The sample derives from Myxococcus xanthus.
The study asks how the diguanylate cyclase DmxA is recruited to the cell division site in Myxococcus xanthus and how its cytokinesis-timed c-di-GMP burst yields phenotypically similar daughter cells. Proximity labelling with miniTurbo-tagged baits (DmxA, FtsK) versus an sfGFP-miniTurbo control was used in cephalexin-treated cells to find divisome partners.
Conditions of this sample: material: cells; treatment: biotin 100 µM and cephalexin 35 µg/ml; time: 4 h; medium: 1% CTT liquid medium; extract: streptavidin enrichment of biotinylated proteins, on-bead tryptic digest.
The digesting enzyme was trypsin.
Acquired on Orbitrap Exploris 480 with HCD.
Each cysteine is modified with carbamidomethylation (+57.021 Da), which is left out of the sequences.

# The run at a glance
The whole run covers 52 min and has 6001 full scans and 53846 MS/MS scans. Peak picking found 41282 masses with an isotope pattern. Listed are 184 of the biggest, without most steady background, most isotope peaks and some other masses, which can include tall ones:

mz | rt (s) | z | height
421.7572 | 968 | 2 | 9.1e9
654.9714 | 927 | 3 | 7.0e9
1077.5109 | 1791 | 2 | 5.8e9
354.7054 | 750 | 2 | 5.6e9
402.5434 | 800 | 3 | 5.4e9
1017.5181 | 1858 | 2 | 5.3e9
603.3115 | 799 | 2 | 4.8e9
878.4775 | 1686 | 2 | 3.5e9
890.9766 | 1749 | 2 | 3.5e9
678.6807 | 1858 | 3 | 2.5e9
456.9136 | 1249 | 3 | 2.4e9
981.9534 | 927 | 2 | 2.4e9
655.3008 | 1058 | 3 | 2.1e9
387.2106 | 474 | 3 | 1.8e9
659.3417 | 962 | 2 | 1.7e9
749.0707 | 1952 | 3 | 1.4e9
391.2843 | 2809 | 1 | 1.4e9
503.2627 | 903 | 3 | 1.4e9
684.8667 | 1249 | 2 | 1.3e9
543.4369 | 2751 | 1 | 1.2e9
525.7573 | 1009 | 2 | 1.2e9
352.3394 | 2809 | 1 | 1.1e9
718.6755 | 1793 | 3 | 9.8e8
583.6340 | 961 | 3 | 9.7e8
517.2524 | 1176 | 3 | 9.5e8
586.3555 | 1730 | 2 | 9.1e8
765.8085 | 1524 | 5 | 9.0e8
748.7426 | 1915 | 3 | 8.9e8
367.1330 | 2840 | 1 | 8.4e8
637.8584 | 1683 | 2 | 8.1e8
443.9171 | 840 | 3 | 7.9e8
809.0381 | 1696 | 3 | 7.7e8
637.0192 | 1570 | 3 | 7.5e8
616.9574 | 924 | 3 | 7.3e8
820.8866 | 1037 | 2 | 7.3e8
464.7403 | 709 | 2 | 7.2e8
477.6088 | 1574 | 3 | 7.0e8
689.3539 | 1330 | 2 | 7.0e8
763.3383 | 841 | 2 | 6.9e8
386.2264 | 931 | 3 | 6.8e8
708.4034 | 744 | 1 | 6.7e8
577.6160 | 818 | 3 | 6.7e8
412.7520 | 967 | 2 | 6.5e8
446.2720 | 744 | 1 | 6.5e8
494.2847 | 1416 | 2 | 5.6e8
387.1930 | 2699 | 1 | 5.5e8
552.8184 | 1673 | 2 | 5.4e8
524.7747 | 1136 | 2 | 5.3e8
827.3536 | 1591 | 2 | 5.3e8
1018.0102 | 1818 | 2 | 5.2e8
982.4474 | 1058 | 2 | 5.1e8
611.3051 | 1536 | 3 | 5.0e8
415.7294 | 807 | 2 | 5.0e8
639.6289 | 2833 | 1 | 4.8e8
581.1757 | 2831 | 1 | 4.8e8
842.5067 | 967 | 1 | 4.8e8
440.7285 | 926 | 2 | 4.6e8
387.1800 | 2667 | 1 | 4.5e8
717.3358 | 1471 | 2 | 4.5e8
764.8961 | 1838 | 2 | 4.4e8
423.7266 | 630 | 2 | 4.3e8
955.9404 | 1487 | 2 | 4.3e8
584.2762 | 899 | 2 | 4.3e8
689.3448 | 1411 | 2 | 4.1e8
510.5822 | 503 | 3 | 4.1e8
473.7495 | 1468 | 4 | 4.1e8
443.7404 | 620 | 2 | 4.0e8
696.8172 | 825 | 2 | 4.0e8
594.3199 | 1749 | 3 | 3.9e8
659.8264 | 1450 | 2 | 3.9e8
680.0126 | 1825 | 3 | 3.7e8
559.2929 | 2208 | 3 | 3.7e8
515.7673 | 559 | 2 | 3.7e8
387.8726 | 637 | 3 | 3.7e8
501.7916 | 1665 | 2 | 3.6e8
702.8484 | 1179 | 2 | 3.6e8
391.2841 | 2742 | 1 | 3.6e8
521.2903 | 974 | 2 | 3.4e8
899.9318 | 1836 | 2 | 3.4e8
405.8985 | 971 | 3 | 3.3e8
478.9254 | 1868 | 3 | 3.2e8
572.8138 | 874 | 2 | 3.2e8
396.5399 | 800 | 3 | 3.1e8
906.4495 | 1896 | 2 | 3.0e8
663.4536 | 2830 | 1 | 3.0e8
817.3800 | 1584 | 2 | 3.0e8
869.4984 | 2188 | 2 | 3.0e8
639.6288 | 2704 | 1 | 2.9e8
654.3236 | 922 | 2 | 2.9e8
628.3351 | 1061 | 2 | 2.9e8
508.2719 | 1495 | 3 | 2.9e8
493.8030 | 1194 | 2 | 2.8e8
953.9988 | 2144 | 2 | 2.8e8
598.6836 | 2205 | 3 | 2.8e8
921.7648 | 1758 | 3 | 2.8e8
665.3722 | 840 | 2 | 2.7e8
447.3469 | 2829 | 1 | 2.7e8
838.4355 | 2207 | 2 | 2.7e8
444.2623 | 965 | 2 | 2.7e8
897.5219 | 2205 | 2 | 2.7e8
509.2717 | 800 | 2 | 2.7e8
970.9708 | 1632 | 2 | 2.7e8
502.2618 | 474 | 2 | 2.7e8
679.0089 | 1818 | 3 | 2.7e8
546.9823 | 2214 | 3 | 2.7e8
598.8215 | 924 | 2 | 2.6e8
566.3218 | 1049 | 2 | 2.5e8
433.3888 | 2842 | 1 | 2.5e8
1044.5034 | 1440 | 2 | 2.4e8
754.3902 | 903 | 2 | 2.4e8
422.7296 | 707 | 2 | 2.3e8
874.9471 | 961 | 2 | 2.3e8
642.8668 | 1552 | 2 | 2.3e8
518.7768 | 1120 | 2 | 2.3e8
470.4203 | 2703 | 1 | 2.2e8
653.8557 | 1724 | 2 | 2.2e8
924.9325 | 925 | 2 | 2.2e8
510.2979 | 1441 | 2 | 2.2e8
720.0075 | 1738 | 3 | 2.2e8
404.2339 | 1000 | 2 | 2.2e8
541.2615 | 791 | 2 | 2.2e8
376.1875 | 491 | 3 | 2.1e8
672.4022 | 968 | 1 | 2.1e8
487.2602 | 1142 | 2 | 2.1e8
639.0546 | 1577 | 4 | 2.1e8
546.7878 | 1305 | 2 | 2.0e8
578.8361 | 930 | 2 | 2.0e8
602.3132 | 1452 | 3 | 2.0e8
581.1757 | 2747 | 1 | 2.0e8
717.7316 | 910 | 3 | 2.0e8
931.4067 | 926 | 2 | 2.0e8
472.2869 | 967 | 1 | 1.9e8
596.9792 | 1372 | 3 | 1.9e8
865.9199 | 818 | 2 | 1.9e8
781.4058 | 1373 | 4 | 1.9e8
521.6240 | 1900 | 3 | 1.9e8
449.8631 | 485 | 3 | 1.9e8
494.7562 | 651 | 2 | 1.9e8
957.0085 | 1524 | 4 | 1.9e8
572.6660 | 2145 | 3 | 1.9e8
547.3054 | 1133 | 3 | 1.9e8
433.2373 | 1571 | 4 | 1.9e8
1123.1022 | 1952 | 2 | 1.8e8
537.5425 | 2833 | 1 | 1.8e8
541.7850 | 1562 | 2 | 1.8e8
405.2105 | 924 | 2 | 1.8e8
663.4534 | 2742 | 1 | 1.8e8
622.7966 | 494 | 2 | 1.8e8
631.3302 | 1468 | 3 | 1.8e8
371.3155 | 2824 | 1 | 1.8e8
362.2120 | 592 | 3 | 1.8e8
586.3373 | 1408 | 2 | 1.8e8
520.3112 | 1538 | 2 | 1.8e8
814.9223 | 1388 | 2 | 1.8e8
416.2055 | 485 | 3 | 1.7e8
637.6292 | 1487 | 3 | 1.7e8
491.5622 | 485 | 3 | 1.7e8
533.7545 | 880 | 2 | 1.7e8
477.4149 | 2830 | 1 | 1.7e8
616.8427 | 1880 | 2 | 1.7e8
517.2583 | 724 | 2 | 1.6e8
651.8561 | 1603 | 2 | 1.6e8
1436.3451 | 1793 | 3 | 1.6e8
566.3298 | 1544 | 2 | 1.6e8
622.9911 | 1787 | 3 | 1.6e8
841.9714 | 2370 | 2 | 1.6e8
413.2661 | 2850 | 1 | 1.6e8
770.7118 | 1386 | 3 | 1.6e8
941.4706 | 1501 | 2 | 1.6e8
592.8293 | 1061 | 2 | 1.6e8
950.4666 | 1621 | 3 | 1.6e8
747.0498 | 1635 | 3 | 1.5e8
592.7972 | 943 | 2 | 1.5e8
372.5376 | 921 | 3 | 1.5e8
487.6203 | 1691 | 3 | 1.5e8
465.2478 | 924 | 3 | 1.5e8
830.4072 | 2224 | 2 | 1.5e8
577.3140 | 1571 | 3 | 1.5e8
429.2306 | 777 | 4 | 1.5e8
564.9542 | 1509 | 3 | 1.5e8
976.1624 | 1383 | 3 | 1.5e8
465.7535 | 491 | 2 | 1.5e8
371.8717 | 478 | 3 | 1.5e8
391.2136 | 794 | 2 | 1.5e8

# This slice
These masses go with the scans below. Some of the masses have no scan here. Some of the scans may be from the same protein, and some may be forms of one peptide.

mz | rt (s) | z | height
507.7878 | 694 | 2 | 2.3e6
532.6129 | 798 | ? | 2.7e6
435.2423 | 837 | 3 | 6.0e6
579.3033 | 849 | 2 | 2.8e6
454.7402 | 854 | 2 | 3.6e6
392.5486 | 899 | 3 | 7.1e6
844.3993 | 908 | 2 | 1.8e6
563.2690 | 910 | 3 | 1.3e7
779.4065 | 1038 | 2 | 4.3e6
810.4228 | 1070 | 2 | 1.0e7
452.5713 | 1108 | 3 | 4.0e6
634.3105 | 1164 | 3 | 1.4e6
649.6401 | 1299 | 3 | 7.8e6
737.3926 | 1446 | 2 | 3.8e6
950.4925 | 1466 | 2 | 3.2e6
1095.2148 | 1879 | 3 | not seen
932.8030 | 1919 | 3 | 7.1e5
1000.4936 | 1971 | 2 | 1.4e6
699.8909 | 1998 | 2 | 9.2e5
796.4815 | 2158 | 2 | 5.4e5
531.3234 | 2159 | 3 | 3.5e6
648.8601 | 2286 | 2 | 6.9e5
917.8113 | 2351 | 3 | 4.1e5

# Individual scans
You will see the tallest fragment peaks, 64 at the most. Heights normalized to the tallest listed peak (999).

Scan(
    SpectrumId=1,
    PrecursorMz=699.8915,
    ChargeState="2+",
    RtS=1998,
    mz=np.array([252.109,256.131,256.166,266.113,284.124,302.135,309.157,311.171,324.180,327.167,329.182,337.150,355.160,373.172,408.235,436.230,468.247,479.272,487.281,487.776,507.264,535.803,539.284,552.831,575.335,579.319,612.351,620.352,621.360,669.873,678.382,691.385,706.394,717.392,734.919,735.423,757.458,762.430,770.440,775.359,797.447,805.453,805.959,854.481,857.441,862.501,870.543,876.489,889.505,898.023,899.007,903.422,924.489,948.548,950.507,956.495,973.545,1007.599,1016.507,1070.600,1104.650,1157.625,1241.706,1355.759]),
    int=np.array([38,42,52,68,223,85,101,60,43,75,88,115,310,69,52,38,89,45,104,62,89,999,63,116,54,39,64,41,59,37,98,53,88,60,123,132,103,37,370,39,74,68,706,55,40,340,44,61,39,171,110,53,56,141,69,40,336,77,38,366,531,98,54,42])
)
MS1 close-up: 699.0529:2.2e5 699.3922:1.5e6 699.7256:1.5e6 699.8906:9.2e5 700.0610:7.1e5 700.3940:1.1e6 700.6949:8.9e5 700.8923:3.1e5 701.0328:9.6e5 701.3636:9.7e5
Fragment assignments: y10 2+ = 535.803 | y10 = 1070.600 | y9 = 973.545 | y9 2+ = 487.281 | y11 = 1157.625 | int(PAVAE) = 468.247 | b4 = 329.182 | y6 = 706.394 | y7 = 805.453 | y8 = 876.489 | b4-H2O = 311.171 | prec-NH3 2+ = 691.385 | y11 2+ = 579.319
Possible peptides: {"AGISPPAVAEFLAR": "90%"}
Protein: PEGA domain-containing protein (HNV28_03080, A0A7Y4MQD7)
Probable second peptide in the scan: EATALAALNHPHIIQIIDR, charge 3, m/z 699.39; its peaks: b3 = 302.135 | b4 = 373.172 | y6 = 757.458 | y7 = 870.543 | y8 = 1007.599 | y9 = 1104.650 | y10 = 1241.706 | y11 = 1355.759

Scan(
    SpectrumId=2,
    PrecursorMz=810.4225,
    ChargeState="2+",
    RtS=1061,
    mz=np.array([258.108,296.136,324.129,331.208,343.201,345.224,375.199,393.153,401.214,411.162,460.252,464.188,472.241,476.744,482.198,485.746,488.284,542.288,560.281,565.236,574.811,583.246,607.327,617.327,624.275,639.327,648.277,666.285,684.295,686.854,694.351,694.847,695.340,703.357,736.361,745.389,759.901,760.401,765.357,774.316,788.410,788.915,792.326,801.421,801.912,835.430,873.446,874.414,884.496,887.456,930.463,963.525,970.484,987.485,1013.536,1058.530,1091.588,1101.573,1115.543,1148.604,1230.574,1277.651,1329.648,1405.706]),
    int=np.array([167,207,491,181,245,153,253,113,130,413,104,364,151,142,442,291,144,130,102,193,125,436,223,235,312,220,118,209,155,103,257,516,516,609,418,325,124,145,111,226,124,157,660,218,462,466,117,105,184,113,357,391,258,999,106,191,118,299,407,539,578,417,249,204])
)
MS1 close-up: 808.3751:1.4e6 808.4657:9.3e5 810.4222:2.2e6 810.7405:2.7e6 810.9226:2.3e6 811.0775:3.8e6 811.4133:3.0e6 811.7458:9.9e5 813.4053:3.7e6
Fragment assignments: y12 2+ = 703.357 | y10 = 1148.604 | y12-NH3 2+ = 694.847 | y7 = 835.430 | prec-NH3 2+ = 801.912 | y6 = 736.361 | y11 = 1277.651 | y8 = 963.525 | y12-H2O 2+ = 694.351 | b3 = 343.201 | y5 = 607.327 | y11 2+ = 639.327 | prec-H2O 2+ = 801.421 | y12 = 1405.706 | b8 = 884.496 | y3 = 345.224 | b4 = 472.241 | y13 2+ 13C = 760.401 | y10 2+ = 574.811 | y13 2+ = 759.901 | y9 = 1091.588 | b9 = 1013.536 | y4 = 460.252
Possible peptides: {"TLQEGQKVEFDVAR": "50%", "TLQEGQKVEFEVGR": "40%"}
Protein: Cold-shock protein (BHS09_16380, A0A4Y6BV86), if the peptide is right
Probable second peptide in the scan: ITVDKDNTTIVDGAGGQQEIEAR, charge 3, m/z 810.74; its peaks: y3 = 375.199 | y4 = 488.284 | y5 = 617.327 | y6 = 745.389 | y7 = 873.446 | y8 = 930.463 | y9 = 987.485 | y10 = 1058.530 | y11 = 1115.543 | y12 = 1230.574 | y13 = 1329.648

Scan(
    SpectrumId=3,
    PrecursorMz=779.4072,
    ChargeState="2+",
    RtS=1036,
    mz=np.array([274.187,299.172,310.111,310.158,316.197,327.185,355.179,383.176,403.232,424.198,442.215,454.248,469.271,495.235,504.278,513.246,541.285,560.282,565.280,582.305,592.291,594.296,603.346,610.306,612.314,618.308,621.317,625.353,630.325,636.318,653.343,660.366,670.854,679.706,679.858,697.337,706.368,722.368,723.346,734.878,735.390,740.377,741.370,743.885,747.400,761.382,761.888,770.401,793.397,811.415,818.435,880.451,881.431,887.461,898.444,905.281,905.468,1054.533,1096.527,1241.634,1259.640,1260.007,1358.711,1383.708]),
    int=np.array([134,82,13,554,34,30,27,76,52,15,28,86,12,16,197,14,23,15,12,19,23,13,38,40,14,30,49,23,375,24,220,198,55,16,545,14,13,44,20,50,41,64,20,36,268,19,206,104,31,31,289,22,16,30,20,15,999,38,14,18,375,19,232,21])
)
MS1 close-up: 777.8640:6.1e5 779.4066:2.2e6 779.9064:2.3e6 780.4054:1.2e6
Fragment assignments: y9 = 905.468 | y11 2+ = 679.858 | y10 2+ = 630.325 | y10 = 1259.640 | y8 = 818.435 | y7 = 747.400 | y11 = 1358.711 | b4 = 653.343 | y6 = 660.366 | y4 = 504.278 | y2 = 274.187 | prec-H2O 2+ = 770.401 | int(VK[Biotin]) = 454.248 | b3 = 299.172 | b5 = 740.377 | y11-H2O 2+ = 670.854 | y3 = 403.232 | y12-H2O 2+ = 734.878 | y10-H2O 2+ = 621.317 | b5-H2O = 722.368 | b9 = 1054.533 | y5 = 603.346 | y12 2+ = 743.885 | b6 = 811.415 | b6-H2O = 793.397 | y9-H2O = 887.461 | int(K[Biotin]S) = 442.215 | b4-NH3 = 636.318 | a4 = 625.353 | b5-NH3 = 723.346 | b7 = 898.444 | int(QVK[Biotin]) = 582.305 | y10-H2O = 1241.634 | int(K[Biotin]SA-H2O) = 495.235 | int(K[Biotin]S-H2O) = 424.198 | int(VK[Biotin]SA) = 612.314 | int(K[Biotin]SA) = 513.246
Possible peptides: {"AQVK[Biotin]SASGVTEVR": "90%"}
Protein: RDD family protein (BHS09_05815, A0AAE6G7B4)

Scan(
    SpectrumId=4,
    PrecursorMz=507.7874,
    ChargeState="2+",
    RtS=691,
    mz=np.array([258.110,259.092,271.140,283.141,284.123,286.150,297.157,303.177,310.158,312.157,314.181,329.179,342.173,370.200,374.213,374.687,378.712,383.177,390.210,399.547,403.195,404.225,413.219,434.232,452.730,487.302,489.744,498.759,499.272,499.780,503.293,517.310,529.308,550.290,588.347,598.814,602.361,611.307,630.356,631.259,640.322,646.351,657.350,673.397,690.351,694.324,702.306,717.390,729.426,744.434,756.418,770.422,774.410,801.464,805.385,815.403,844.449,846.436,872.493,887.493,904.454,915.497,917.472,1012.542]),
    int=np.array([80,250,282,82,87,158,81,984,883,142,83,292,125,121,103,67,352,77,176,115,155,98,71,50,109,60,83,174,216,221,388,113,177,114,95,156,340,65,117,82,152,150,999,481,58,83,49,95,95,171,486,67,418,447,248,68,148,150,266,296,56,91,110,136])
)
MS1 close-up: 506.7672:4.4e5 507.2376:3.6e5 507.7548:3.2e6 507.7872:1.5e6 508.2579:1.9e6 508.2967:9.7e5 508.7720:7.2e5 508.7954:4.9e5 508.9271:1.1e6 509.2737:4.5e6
Fragment assignments: y2 = 303.177 | y6 = 673.397 | y8 = 801.464 | y4 = 503.293 | y5 = 602.361 | int(ISQ) = 329.179 | b4 = 271.140 | y9 = 872.493 | prec-NH3 2+ = 499.272 | y3 = 390.210 | y7 = 744.434 | y2-NH3 = 286.150 | b5 = 342.173 | a5 = 314.181 | b6 = 413.219
Possible peptides: {"AAAGAAVISQR": "99%"}
Protein: Adenylate/guanylate cyclase domain protein (MXAN_4188, Q1D4R0)
Probable second peptide in the scan: LDKDAQEAELTQR, charge 3, m/z 506.26; its peaks: y3 = 404.225 | y4 = 517.310 | y5 = 646.351 | y6 = 717.390 | y7 = 846.436

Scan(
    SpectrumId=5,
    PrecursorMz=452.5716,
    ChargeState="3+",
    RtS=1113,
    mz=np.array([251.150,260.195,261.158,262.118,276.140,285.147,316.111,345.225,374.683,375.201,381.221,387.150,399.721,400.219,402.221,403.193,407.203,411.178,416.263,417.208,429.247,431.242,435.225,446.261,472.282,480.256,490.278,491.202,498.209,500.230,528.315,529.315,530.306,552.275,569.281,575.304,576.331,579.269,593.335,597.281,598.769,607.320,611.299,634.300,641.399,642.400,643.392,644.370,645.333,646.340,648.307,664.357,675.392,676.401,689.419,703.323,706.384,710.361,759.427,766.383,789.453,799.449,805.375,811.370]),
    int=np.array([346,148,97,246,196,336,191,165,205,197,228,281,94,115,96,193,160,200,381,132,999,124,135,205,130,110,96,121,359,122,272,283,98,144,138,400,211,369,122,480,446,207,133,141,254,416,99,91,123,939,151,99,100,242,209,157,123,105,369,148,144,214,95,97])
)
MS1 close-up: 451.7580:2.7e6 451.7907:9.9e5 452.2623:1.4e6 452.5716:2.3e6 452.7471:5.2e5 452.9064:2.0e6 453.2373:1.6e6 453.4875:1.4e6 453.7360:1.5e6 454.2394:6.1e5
Fragment assignments: y6 = 646.340 | b5 = 597.281 | y5 = 575.304 | y7 = 759.427 | b5-H2O = 579.269 | b4 = 498.209 | b2 = 251.150 | int(AEDA) = 387.150 | y4 = 446.261 | b3 = 411.178 | int(AED) = 316.111 | y2 = 260.195 | b6 = 710.361
Possible peptides: {"IHCSVLAEDAIK": "99%"}
Protein: Iron-sulfur cluster assembly scaffold protein IscU (iscU, A0A4Y6DLI8)
Probable second peptide in the scan: NFLVPQGK, charge 2, m/z 451.76; its peaks: b2 = 262.118 | b3 = 375.201 | y4 = 429.247 | y5 = 528.315 | y6 = 641.399

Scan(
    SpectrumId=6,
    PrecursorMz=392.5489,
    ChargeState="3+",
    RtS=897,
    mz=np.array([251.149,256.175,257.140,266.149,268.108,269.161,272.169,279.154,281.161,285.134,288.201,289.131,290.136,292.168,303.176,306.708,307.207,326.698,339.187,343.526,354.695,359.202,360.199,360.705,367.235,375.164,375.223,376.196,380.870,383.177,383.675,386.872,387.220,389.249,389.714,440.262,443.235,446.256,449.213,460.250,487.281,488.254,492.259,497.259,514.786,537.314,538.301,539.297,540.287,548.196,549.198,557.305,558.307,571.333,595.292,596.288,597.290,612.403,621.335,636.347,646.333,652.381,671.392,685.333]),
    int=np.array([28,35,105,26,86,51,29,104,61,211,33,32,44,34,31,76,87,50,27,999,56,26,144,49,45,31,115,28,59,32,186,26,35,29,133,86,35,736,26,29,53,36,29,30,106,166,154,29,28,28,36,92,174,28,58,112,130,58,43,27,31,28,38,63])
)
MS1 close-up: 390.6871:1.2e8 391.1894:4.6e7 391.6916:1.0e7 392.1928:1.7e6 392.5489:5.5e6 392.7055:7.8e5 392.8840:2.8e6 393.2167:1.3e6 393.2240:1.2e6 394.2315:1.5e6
Fragment assignments: no ion series assigned
Possible peptides: unknown

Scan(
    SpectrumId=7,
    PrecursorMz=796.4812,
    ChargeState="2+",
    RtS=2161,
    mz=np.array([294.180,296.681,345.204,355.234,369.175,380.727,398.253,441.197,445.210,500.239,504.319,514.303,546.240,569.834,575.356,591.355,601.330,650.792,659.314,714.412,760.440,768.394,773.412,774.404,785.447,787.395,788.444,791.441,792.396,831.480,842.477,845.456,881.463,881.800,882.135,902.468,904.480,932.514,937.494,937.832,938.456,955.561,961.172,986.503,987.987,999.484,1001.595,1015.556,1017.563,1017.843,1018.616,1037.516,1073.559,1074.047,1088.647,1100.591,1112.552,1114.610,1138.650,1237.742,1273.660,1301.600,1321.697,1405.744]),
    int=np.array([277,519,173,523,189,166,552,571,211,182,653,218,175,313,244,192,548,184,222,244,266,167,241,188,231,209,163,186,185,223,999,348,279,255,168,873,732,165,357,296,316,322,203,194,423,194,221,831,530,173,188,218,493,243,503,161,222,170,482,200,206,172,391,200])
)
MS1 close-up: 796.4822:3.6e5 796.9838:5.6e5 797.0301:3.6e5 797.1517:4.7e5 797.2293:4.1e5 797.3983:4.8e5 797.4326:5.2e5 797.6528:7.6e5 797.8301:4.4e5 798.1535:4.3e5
Fragment assignments: y4 = 504.319 | b3 = 355.234 | b10 = 1088.647 | y10 = 1138.650 | y10 2+ = 569.834 | y2 = 294.180 | y5 = 575.356 | y9 = 1001.595 | y11 = 1237.742 | b5 = 591.355 | b7 = 791.441
Possible peptides: {"LLQVHEALLAPLFK": "99%"}
Protein: Adenylate/guanylate cyclase domain protein (MXAN_4188, Q1D4R0)
Probable second peptide in the scan: M[Oxidation]AQAQLQGADAESLLGALSPLER, charge 3, m/z 795.74; its peaks: y5 = 601.330 | b6 = 659.314 | y6 = 714.412 | y7 = 785.447 | y8 = 842.477 | y9 = 955.561

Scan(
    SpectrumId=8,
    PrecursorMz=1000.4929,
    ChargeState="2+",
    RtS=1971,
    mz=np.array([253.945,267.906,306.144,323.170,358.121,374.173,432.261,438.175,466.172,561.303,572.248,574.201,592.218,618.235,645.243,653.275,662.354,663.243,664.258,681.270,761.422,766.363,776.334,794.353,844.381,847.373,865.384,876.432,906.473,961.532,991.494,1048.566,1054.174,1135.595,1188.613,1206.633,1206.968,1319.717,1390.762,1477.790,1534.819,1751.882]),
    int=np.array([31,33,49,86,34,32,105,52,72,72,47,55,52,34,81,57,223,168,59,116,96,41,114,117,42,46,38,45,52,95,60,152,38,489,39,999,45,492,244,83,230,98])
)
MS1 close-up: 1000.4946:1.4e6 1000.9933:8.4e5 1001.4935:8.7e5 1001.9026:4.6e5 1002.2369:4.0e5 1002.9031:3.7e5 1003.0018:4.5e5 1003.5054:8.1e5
Fragment assignments: y11 = 1206.633 | y12 = 1319.717 | y10 = 1135.595 | y13 = 1390.762 | y15 = 1534.819 | y5 = 662.354 | b7-H2O = 663.243 | y9 = 1048.566 | b8 = 794.353 | b7 = 681.270 | b8-H2O = 776.334 | y3 = 432.261 | y17 = 1751.882 | y6 = 761.422 | y8 = 961.532 | y14 = 1477.790 | y4 = 561.303 | b4 = 466.172 | prec-H2O 2+ = 991.494 | a7 = 653.275 | b6-H2O = 592.218 | b3 = 306.144 | b9-H2O = 847.373 | y17 2+ = 876.432 | y11-H2O = 1188.613 | b9 = 865.384
Possible peptides: {"TFGCGSAIASSSLVTEWVK": "99%"}
Protein: Iron-sulfur cluster assembly scaffold protein IscU (iscU, A0A4Y6DLI8)

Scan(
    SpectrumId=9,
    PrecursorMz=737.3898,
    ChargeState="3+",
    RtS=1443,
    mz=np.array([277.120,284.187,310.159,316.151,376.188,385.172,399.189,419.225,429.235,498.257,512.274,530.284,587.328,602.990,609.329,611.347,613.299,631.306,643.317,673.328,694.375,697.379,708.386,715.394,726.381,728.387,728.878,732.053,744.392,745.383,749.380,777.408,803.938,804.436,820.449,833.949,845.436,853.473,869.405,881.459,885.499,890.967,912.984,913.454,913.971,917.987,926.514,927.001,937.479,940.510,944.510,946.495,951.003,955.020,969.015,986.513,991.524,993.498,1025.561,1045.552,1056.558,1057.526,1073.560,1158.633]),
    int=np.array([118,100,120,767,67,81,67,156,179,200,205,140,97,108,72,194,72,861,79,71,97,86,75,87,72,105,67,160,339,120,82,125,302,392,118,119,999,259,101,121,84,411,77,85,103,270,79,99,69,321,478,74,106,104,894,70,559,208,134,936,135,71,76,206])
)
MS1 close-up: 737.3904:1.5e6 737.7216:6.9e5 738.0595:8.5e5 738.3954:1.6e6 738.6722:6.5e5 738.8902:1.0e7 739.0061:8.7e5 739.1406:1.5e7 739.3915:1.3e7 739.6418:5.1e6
Fragment assignments: no ion series assigned
Possible peptides: unassigned

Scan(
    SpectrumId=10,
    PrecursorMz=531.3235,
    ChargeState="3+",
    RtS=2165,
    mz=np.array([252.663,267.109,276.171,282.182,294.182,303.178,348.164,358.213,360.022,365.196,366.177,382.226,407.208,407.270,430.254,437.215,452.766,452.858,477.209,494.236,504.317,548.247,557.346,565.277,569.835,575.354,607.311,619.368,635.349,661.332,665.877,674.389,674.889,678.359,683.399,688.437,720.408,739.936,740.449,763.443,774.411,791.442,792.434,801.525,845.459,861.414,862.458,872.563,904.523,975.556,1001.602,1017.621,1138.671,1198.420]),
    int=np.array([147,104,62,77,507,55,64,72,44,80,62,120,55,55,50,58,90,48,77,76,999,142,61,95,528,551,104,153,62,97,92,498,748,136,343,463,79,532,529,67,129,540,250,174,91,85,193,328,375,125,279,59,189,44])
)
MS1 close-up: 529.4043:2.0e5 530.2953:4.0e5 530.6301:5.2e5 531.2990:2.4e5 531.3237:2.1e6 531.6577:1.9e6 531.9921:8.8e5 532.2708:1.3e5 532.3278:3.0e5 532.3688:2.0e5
Same neutral mass as scan 7, at another charge and at about the same time. Recurring here: scan 7's b7, y2, y4, y5, y9, y10 and y10 2+.
Fragment assignments: y4 = 504.317 | y12-NH3 2+ = 674.889 | y5 = 575.354 | b7 = 791.442 | y13 2+ = 739.936 | y10 2+ = 569.835 | y2 = 294.182 | y12-H2O 2+ = 674.389 | y6 = 688.437 | b8 = 904.523 | y12 2+ = 683.399 | y8 = 872.563 | y9 = 1001.602 | y10 = 1138.671 | y7 = 801.525 | y11 2+ = 619.368 | y4 2+ = 252.663 | b7-NH3 = 774.411 | int(HE) = 267.109 | b8 2+ = 452.766 | int(QVH) = 365.196 | b6 = 720.408 | int(LAP) = 282.182 | int(QVHE) = 494.236 | int(PLF) = 358.213 | a7 = 763.443 | int(VHE-H2O) = 348.164 | int(VHE) = 366.177 | y2-H2O = 276.171 | b9 = 1017.621 | int(VHEA) = 437.215 | y3 = 407.270
Possible peptides: {"LLQVHEALLAPLFK": "99%"}
Protein: Adenylate/guanylate cyclase domain protein (MXAN_4188, Q1D4R0)

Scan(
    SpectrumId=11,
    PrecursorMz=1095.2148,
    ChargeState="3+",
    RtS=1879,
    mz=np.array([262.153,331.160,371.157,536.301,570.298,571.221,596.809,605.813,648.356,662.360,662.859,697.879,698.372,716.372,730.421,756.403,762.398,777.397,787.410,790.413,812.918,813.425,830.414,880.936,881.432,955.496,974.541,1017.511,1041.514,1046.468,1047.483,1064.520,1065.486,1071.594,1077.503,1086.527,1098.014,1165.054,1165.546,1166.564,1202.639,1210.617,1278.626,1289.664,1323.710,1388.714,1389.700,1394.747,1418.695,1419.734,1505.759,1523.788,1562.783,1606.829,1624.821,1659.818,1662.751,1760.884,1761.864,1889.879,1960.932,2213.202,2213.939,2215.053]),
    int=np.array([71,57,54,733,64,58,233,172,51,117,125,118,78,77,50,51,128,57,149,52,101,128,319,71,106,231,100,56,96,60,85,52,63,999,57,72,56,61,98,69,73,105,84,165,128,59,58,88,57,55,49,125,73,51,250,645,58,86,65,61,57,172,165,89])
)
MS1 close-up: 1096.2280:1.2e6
Fragment assignments: y10 = 1071.594 | y10 2+ = 536.301 | y16 = 1659.818 | y16 2+ = 830.414 | b16 = 1624.821 | b12-H2O 2+ = 596.809 | b9 = 955.496 | b12 2+ = 605.813 | y12 = 1289.664 | b7 = 787.410 | b16 2+ 13C = 813.425 | b15 2+ = 762.398 | b13 = 1323.710 | b13 2+ 13C = 662.859 | b15 = 1523.788 | b14 2+ = 697.879 | b13 2+ = 662.360 | b18-NH3 2+ = 881.432 | b12 = 1210.617 | b16 2+ = 812.918 | y9 = 974.541 | b21 2+ = 1041.514 | y22-NH3 = 2215.053 | b14 = 1394.747 | y17 = 1760.884 | b6-H2O = 698.372 | b6 = 716.372 | y11 = 1202.639 | y15 = 1562.783 | y2 = 262.153 | y17 2+ = 880.936 | b18-NH3 = 1761.864 | b11 2+ = 570.298 | y18 = 1889.879 | y28-H2O 2+ = 1389.700 | y13 = 1418.695 | y19 = 1960.932 | b22-H2O 2+ = 1098.014 | int(PGSE) = 371.157 | y21-NH3 2+ = 1064.520 | y31 2+ = 1606.829 | y7 = 730.421 | y14 = 1505.759
Possible peptides: {"APYRVEAPAPSAIAETPGSESMPPFGNLALSR": "99%"}
Protein: Adenylate/guanylate cyclase domain protein (MXAN_4188, Q1D4R0)

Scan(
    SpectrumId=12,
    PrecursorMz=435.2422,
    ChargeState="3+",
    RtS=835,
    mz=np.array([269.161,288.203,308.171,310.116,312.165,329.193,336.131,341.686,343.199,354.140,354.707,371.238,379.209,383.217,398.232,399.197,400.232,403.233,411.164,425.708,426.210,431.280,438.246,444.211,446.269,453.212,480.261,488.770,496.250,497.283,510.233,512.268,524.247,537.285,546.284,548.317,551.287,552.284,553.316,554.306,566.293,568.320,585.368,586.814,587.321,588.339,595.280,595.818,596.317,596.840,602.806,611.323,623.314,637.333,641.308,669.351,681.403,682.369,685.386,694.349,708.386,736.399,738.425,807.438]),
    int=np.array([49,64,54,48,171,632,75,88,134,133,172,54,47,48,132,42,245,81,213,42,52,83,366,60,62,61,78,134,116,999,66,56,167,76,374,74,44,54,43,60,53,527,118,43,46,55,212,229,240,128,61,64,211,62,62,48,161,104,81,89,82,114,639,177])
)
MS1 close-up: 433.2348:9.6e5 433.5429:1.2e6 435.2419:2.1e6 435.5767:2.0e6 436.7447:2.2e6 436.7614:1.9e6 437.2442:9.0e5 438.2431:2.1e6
Fragment assignments: y5 = 497.283 | y8 = 738.425 | y3 = 329.193 | y6 = 568.320 | y11 2+ = 546.284 | y9 2+ = 438.246 | y4 = 400.232 | y12 2+ 13C = 596.317 | y12 2+ = 595.818 | int(DTHG) = 411.164 | b6 = 623.314 | b8 = 807.438 | y7 = 681.403 | y10 2+ = 488.770 | int(DTH) = 354.140 | b7 = 736.399 | y5-NH3 = 480.261 | int(DTH-H2O) = 336.131 | int(VDTH) = 453.212 | int(HGI) = 308.171 | b5 = 566.293 | int(HGIA) = 379.209 | y12-H2O 2+ 13C = 587.321 | y12-H2O 2+ = 586.814
Possible peptides: {"LVDTHGIAPAPGR": "99%"}
Protein: RDD family protein (BHS09_05815, A0AAE6G7B4)

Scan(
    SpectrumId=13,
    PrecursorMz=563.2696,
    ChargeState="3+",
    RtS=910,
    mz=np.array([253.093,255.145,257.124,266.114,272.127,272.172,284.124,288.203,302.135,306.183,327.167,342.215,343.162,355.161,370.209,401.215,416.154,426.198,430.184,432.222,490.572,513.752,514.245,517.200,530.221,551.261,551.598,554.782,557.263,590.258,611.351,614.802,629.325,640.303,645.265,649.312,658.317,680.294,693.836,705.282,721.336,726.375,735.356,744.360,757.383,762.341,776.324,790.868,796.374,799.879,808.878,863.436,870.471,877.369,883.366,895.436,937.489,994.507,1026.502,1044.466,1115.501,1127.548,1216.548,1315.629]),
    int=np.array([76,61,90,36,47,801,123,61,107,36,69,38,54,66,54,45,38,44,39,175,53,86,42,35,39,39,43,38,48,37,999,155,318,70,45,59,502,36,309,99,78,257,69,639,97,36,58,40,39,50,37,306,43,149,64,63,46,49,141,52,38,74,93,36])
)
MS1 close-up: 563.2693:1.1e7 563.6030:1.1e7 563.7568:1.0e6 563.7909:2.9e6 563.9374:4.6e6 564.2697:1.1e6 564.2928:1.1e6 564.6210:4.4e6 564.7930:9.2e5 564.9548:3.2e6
Fragment assignments: y5 = 611.351 | y2 = 272.172 | y13 2+ = 744.360 | y11 2+ = 658.317 | y12 2+ = 693.836 | y7 = 863.436 | y6 = 726.375 | y7 2+ = 432.222 | y10 2+ = 614.802 | y8 = 1026.502 | b3-H2O = 284.124 | b3 = 302.135 | y8 2+ = 513.752 | int(HD) = 253.093 | y9 = 1127.548 | y13-H2O 2+ = 735.356 | b4-H2O = 355.161 | y2-NH3 = 255.145 | y11-H2O 2+ = 649.312 | y14-H2O 2+ = 799.879 | prec-H2O 3+ = 557.263 | y3 = 401.215 | b10-H2O 2+ = 530.221 | int(YHD) = 416.154 | y14 2+ = 808.878 | y5 2+ = 306.183 | y11 = 1315.629
Possible peptides: {"AETASTTYHDPLEPR": "99%"}
Protein: Oxidoredutase membrane subunit, NrfD family (MXAN_6080, Q1CZF8)

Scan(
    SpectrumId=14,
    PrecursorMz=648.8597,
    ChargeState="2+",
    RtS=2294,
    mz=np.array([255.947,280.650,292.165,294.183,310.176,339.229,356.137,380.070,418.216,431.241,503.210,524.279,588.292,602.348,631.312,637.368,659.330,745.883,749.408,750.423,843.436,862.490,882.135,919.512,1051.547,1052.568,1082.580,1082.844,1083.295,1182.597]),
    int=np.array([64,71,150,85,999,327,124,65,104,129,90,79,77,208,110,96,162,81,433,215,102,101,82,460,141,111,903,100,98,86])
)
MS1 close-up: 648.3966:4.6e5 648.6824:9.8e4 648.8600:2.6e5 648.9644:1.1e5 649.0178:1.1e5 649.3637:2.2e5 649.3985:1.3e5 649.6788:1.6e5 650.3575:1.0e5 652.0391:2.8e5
Fragment assignments: y9 = 1082.580 | y8 = 919.512 | y6 = 749.408 | y5 = 602.348 | y3 = 418.216 | y7 = 862.490
Possible peptides: {"TIYGLFALGWR": "99%"}
Protein: Oxidoredutase membrane subunit, NrfD family (MXAN_6080, Q1CZF8)

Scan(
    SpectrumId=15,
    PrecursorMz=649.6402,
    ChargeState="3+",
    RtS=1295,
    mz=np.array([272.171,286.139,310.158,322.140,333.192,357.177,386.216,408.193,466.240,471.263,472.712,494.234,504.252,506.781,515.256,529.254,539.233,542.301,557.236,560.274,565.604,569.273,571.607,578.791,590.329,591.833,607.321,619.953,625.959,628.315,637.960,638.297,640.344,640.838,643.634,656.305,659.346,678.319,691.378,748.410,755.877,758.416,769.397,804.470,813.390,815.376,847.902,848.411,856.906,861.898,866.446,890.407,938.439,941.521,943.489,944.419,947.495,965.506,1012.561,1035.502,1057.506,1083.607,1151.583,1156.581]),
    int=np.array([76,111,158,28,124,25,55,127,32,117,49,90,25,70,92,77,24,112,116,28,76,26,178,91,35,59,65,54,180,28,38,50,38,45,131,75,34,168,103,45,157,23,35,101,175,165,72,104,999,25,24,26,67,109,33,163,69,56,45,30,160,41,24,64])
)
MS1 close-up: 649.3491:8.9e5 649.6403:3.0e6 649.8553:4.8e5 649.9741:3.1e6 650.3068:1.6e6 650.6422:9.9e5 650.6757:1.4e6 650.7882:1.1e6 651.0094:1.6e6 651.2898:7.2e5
Fragment assignments: y12 2+ = 856.906 | y13 3+ = 625.959 | y12 3+ = 571.607 | y11 2+ = 813.390 | y5 = 678.319 | y6 = 815.376 | y7 = 944.419 | y8 = 1057.506 | y10 2+ = 755.877 | prec-H2O 3+ = 643.634 | y6 2+ = 408.193 | int(SDK[Biotin]) = 557.236 | y12-H2O 2+ 13C = 848.411 | y4 = 515.256 | y9 2+ = 578.791 | y8 2+ = 529.254 | y2 = 272.171 | int(SDK[Biotin]V) = 656.305 | y12-H2O 2+ = 847.902 | y13 2+ = 938.439 | y9 = 1156.581 | y3 = 386.216 | y7 2+ = 472.712 | b3 = 322.140 | int(DK[Biotin]V) = 569.273 | b6 = 890.407
Possible peptides: {"AYSDK[Biotin]VIEHYENPR": "90%"}
Protein: Iron-sulfur cluster assembly scaffold protein IscU (iscU, A0A4Y6DLI8)

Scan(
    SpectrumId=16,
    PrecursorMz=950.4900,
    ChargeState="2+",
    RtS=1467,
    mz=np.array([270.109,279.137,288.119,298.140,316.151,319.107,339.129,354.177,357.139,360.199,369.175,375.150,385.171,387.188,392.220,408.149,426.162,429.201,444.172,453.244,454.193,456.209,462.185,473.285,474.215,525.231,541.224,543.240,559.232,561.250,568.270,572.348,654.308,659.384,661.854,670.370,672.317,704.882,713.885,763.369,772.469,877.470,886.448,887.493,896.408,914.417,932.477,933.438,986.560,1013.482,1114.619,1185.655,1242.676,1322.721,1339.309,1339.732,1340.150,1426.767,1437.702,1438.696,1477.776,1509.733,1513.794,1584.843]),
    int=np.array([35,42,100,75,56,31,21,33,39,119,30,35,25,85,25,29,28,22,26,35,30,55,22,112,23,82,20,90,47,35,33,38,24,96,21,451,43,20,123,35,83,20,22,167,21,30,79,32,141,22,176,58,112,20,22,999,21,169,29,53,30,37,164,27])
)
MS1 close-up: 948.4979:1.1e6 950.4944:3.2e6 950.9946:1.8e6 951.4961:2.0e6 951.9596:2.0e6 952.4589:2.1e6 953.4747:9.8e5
Fragment assignments: y13 = 1339.732 | y13 2+ = 670.370 | y10 = 1114.619 | y14 = 1426.767 | y8 = 887.493 | y15 = 1513.794 | y9 = 986.560 | y14 2+ = 713.885 | y3 = 360.199 | y4 = 473.285 | y12 = 1242.676 | int(SEA) = 288.119 | y6 = 659.384 | b6-H2O = 543.240 | b4 = 387.188 | y7 = 772.469 | b3-H2O = 298.140 | y11 = 1185.655 | b3 = 316.151 | b5-H2O = 456.209 | y5 = 572.348 | int(SEAS) = 375.150 | int(PGAQV) = 453.244 | b6 = 561.250 | int(SEA-H2O) = 270.109 | int(PGAQ) = 354.177 | int(PGAQVD) = 568.270 | b4-H2O = 369.175 | b10 = 914.417 | y16 = 1584.843 | b5 = 474.215 | b11 = 1013.482 | b10-H2O = 896.408 | y13-NH3 2+ = 661.854 | y13-NH3 = 1322.721 | y14-H2O 2+ = 704.882
Possible peptides: {"VSEASSPGAQVDLSVLGQR": "99%"}
Protein: Adenylate/guanylate cyclase domain protein (MXAN_4188, Q1D4R0)

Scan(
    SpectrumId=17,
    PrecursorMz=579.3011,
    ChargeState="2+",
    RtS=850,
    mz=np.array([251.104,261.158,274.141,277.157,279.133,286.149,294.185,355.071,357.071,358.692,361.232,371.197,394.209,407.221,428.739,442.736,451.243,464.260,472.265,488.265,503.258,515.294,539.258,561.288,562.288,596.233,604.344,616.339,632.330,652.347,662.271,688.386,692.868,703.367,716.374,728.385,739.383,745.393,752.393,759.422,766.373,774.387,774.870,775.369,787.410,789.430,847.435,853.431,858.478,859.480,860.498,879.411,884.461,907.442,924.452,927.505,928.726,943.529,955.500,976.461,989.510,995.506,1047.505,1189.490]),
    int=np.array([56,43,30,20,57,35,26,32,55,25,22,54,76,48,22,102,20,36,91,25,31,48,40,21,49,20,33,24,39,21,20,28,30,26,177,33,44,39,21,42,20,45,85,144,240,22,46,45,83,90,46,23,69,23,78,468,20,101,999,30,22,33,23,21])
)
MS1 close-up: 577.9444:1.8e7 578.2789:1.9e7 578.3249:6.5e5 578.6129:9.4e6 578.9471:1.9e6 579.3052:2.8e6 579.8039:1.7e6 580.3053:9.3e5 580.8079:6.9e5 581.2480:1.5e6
Against scan 11, the neutral mass is about 2126.03 Da lighter. Recurring here: scan 11's b6, b7 and b9.
Fragment assignments: b9 = 955.500 | a9 = 927.505 | b7 = 787.410 | b6 = 716.374 | b8 2+ = 442.736 | b7 2+ = 394.209 | b8 = 884.461 | y4 = 371.197 | a7 = 759.422 | y3 = 274.141 | b6 2+ = 358.692 | b4 = 488.265 | y9 = 989.510
Possible peptides: {"APYRVEAPAPS": "99%"}
Protein: Adenylate/guanylate cyclase domain protein (MXAN_4188, Q1D4R0)

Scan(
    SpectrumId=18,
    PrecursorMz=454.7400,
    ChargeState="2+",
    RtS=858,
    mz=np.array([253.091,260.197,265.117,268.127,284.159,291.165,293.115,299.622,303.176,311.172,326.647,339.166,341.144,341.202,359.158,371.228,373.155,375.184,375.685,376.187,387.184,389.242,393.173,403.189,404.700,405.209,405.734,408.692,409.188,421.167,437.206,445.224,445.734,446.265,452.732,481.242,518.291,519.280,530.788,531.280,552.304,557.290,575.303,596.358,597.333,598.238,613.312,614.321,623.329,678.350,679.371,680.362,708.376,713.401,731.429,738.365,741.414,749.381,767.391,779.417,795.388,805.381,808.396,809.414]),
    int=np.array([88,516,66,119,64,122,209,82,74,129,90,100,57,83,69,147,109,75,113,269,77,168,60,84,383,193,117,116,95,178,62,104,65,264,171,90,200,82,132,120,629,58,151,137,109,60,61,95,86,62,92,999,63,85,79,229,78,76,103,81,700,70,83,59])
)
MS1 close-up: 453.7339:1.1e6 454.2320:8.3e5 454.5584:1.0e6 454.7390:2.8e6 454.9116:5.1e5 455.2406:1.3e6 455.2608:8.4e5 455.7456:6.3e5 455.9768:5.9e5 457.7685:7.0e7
Fragment assignments: y6 = 680.362 | y4 = 552.304 | y2 = 260.197 | y3 = 389.242 | y3-H2O = 371.228 | b3-H2O = 268.127 | b4-H2O = 339.166 | y5 = 623.329 | y7 = 779.417 | prec-H2O 2+ = 445.734
Possible peptides: {"EVGAYELK": "99%"}
Protein: Adenylate/guanylate cyclase domain protein (MXAN_4188, Q1D4R0)

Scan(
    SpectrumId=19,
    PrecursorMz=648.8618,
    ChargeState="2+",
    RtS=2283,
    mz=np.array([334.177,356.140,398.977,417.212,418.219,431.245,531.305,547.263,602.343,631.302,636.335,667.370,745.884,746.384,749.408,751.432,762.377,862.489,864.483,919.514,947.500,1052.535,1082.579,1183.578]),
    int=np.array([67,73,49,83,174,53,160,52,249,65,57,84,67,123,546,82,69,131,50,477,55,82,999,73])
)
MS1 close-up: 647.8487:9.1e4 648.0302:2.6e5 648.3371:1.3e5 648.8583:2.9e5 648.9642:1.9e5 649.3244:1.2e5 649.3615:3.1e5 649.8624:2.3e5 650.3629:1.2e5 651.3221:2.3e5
The same precursor as scan 14 and at about the same time. The peaks in common include scan 14's y3, y5, y6, y7, y8 and y9.
Fragment assignments: y9 = 1082.579 | y6 = 749.408 | y8 = 919.514 | y5 = 602.343 | y3 = 418.219 | y4 = 531.305 | y7 = 862.489 | b4-H2O = 417.212 | int(IYG) = 334.177
Possible peptides: {"TIYGLFALGWR": "90%"}
Protein: Oxidoredutase membrane subunit, NrfD family (MXAN_6080, Q1CZF8)

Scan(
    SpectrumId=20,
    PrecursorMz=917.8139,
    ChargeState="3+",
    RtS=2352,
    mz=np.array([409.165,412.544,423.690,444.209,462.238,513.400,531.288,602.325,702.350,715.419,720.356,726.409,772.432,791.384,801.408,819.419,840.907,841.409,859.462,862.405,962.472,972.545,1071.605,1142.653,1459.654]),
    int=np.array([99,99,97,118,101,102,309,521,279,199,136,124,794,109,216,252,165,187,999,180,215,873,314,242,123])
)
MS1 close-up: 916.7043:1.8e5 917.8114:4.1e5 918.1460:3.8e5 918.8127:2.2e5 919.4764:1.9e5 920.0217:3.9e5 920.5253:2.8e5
Fragment assignments: y8 = 859.462 | y9 = 972.545 | y7 = 772.432 | y5 = 602.325 | y10 = 1071.605 | y4 = 531.288 | b7-H2O = 702.350 | b8 = 819.419 | y11 = 1142.653 | b8-H2O = 801.408 | b7 = 720.356 | b5 = 444.209
Possible peptides: {"SIGDAYLVTFESPTQAVLSGIAIQDR": "90%"}
Protein: Adenylate/guanylate cyclase domain protein (MXAN_4188, Q1D4R0)

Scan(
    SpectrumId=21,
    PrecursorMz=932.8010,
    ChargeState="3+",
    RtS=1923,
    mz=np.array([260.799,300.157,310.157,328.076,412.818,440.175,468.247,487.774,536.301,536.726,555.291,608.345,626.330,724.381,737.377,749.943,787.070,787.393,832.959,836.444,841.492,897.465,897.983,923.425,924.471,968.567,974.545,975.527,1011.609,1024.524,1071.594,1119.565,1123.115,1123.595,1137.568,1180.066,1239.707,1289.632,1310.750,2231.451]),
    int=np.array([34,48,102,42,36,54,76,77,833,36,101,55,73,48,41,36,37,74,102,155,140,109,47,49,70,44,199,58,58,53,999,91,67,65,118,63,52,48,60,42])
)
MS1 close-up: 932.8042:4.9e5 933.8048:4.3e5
Against scan 11, this peptide measures about 487.24 Da lighter. Shared peaks include that scan's y9, y10 and y10 2+. Shifted by that mass: that scan's b9 to 468.247 (b5 here), b16 to 1137.568 (b12 here).
Fragment assignments: y10 = 1071.594 | y10 2+ = 536.301 | y9 = 974.545 | b9 = 836.444 | b12 = 1137.568 | b12-H2O = 1119.565 | y9 2+ = 487.774 | b5 = 468.247 | int(PPFGNL) = 626.330 | b3 = 300.157
Possible peptides: {"VEAPAPSAIAETPGSESMPPFGNLALSR": "60%"}
Protein: Adenylate/guanylate cyclase domain protein (MXAN_4188, Q1D4R0), if the peptide is right

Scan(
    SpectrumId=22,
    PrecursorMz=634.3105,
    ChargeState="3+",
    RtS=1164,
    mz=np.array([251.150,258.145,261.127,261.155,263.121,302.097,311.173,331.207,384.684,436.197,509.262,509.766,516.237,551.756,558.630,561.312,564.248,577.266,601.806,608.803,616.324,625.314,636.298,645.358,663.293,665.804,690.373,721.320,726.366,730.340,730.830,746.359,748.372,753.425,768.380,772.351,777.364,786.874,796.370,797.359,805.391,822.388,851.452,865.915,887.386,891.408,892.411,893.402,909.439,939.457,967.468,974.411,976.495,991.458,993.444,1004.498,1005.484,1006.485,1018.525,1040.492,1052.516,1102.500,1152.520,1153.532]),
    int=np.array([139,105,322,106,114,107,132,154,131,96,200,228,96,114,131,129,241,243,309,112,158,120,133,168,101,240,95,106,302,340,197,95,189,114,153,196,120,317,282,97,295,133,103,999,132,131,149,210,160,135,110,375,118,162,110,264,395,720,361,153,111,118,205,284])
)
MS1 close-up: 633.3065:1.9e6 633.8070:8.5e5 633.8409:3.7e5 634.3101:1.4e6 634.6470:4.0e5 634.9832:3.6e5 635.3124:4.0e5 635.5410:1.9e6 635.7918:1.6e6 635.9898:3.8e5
Fragment assignments: y17 2+ = 865.915 | y10 = 974.411 | y14 2+ = 730.340 | y15 2+ = 786.874 | y13 2+ = 665.804 | y8 = 772.351 | y3 = 331.207 | y16 2+ = 822.388 | y9 = 887.386 | b4-H2O = 311.173 | b16-NH3 2+ = 777.364 | y11 = 1102.500 | y11 2+ = 551.756 | y14-H2O 2+ = 721.320 | b3 = 258.145
Possible peptides: {"AVSALEDLKSDGGPDDGVR": "99%"}
Protein: Adenylate/guanylate cyclase domain protein (MXAN_4188, Q1D4R0)
Probable second peptide in the scan: YSREPYLGEGLAQTCR, charge 3, m/z 633.97; its peaks: y3 = 436.197 | y4 = 564.248 | y6 = 748.372 | y7 = 805.391 | b7 = 909.439 | y9 = 991.458 | b10 = 1152.520

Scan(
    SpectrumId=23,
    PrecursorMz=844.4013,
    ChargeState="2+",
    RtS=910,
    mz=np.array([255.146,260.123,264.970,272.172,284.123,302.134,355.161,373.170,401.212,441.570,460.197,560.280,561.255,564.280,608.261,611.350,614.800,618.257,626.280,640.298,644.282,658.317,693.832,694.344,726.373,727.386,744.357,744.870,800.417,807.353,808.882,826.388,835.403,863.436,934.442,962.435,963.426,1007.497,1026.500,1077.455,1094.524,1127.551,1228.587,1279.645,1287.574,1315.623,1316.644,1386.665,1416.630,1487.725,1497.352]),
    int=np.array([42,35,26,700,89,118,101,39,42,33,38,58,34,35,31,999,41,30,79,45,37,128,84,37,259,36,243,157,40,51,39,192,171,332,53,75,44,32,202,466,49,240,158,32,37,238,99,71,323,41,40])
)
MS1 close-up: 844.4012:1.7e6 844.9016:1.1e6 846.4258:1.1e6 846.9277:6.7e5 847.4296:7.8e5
Same neutral mass as scan 13, at another charge and at about the same time. The peaks in common include scan 13's y8, y9, y10 2+, y11, y11 2+, y12 2+, y13 2+ and y14 2+.
Fragment assignments: y5 = 611.350 | y2 = 272.172 | b10 = 1077.455 | y7 = 863.436 | b13 = 1416.630 | y6 = 726.373 | y13 2+ = 744.357 | y9 = 1127.551 | y11 = 1315.623 | y8 = 1026.500 | prec-H2O 2+ = 835.403 | y10 = 1228.587 | y11 2+ = 658.317 | b3 = 302.134 | b4-H2O = 355.161 | b3-H2O = 284.123 | y12 2+ = 693.832 | b9 = 962.435 | y12 = 1386.665 | b8-H2O = 807.353 | y3 = 401.212 | y2-NH3 = 255.146 | y13 = 1487.725 | y10 2+ = 614.800 | y14 2+ = 808.882 | b4 = 373.170 | b5 = 460.197 | b7-H2O = 644.282 | b12 = 1287.574 | y9 2+ = 564.280 | int(TAS) = 260.123 | b6 = 561.255
Possible peptides: {"AETASTTYHDPLEPR": "99%"}
Protein: Oxidoredutase membrane subunit, NrfD family (MXAN_6080, Q1CZF8)

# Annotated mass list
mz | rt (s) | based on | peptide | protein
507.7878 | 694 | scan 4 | AAAGAAVISQR | Adenylate/guanylate cyclase domain protein (Q1D4R0)
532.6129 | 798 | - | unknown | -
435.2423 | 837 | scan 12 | LVDTHGIAPAPGR | RDD family protein (A0AAE6G7B4)
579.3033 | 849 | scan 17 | APYRVEAPAPS | Adenylate/guanylate cyclase domain protein (Q1D4R0)
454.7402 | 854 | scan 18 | EVGAYELK | Adenylate/guanylate cyclase domain protein (Q1D4R0)
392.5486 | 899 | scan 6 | unknown | -
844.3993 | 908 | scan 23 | AETASTTYHDPLEPR | Oxidoredutase membrane subunit, NrfD family (Q1CZF8)
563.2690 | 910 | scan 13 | AETASTTYHDPLEPR | Oxidoredutase membrane subunit, NrfD family (Q1CZF8)
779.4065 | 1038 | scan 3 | AQVK[Biotin]SASGVTEVR | RDD family protein (A0AAE6G7B4)
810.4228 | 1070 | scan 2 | TLQEGQKVEFDVAR (uncertain) | Cold-shock protein (A0A4Y6BV86), if the peptide is right
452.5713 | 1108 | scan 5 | IHCSVLAEDAIK | iscU
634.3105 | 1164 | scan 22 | AVSALEDLKSDGGPDDGVR | Adenylate/guanylate cyclase domain protein (Q1D4R0)
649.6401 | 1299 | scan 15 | AYSDK[Biotin]VIEHYENPR | iscU
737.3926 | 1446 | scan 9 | unknown | -
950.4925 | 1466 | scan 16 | VSEASSPGAQVDLSVLGQR | Adenylate/guanylate cyclase domain protein (Q1D4R0)
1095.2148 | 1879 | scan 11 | APYRVEAPAPSAIAETPGSESMPPFGNLALSR | Adenylate/guanylate cyclase domain protein (Q1D4R0)
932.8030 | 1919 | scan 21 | VEAPAPSAIAETPGSESMPPFGNLALSR (uncertain) | Adenylate/guanylate cyclase domain protein (Q1D4R0), if the peptide is right
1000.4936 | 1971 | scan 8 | TFGCGSAIASSSLVTEWVK | iscU
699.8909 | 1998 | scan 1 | AGISPPAVAEFLAR | PEGA domain-containing protein (A0A7Y4MQD7)
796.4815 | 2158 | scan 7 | LLQVHEALLAPLFK | Adenylate/guanylate cyclase domain protein (Q1D4R0)
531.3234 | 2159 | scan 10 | LLQVHEALLAPLFK | Adenylate/guanylate cyclase domain protein (Q1D4R0)
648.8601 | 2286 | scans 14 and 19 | TIYGLFALGWR | Oxidoredutase membrane subunit, NrfD family (Q1CZF8)
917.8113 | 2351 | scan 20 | SIGDAYLVTFESPTQAVLSGIAIQDR | Adenylate/guanylate cyclase domain protein (Q1D4R0)

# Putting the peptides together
- Scans 3 and 12: 2 peptides of RDD family protein (BHS09_05815, A0AAE6G7B4). These scans cover residues 79-91 and 188-200 of its 244 residues.
- Scans 4, 7, 10, 11, 16, 17, 18, 20 and 22: 8 peptides of Adenylate/guanylate cyclase domain protein (MXAN_4188, Q1D4R0). These scans cover residues 49-62, 71-96, 167-174, 188-249 and 413-431 of its 456 residues. Scan 21 may belong here too.
- Scans 5, 8 and 15: 3 peptides of Iron-sulfur cluster assembly scaffold protein IscU (iscU, A0A4Y6DLI8). These scans cover residues 2-15, 60-78 and 104-115 of its 133 residues.
- Scans 13, 14, 19 and 23: 2 peptides of Oxidoredutase membrane subunit, NrfD family (MXAN_6080, Q1CZF8). These scans cover residues 2-16 and 205-215 of its 479 residues.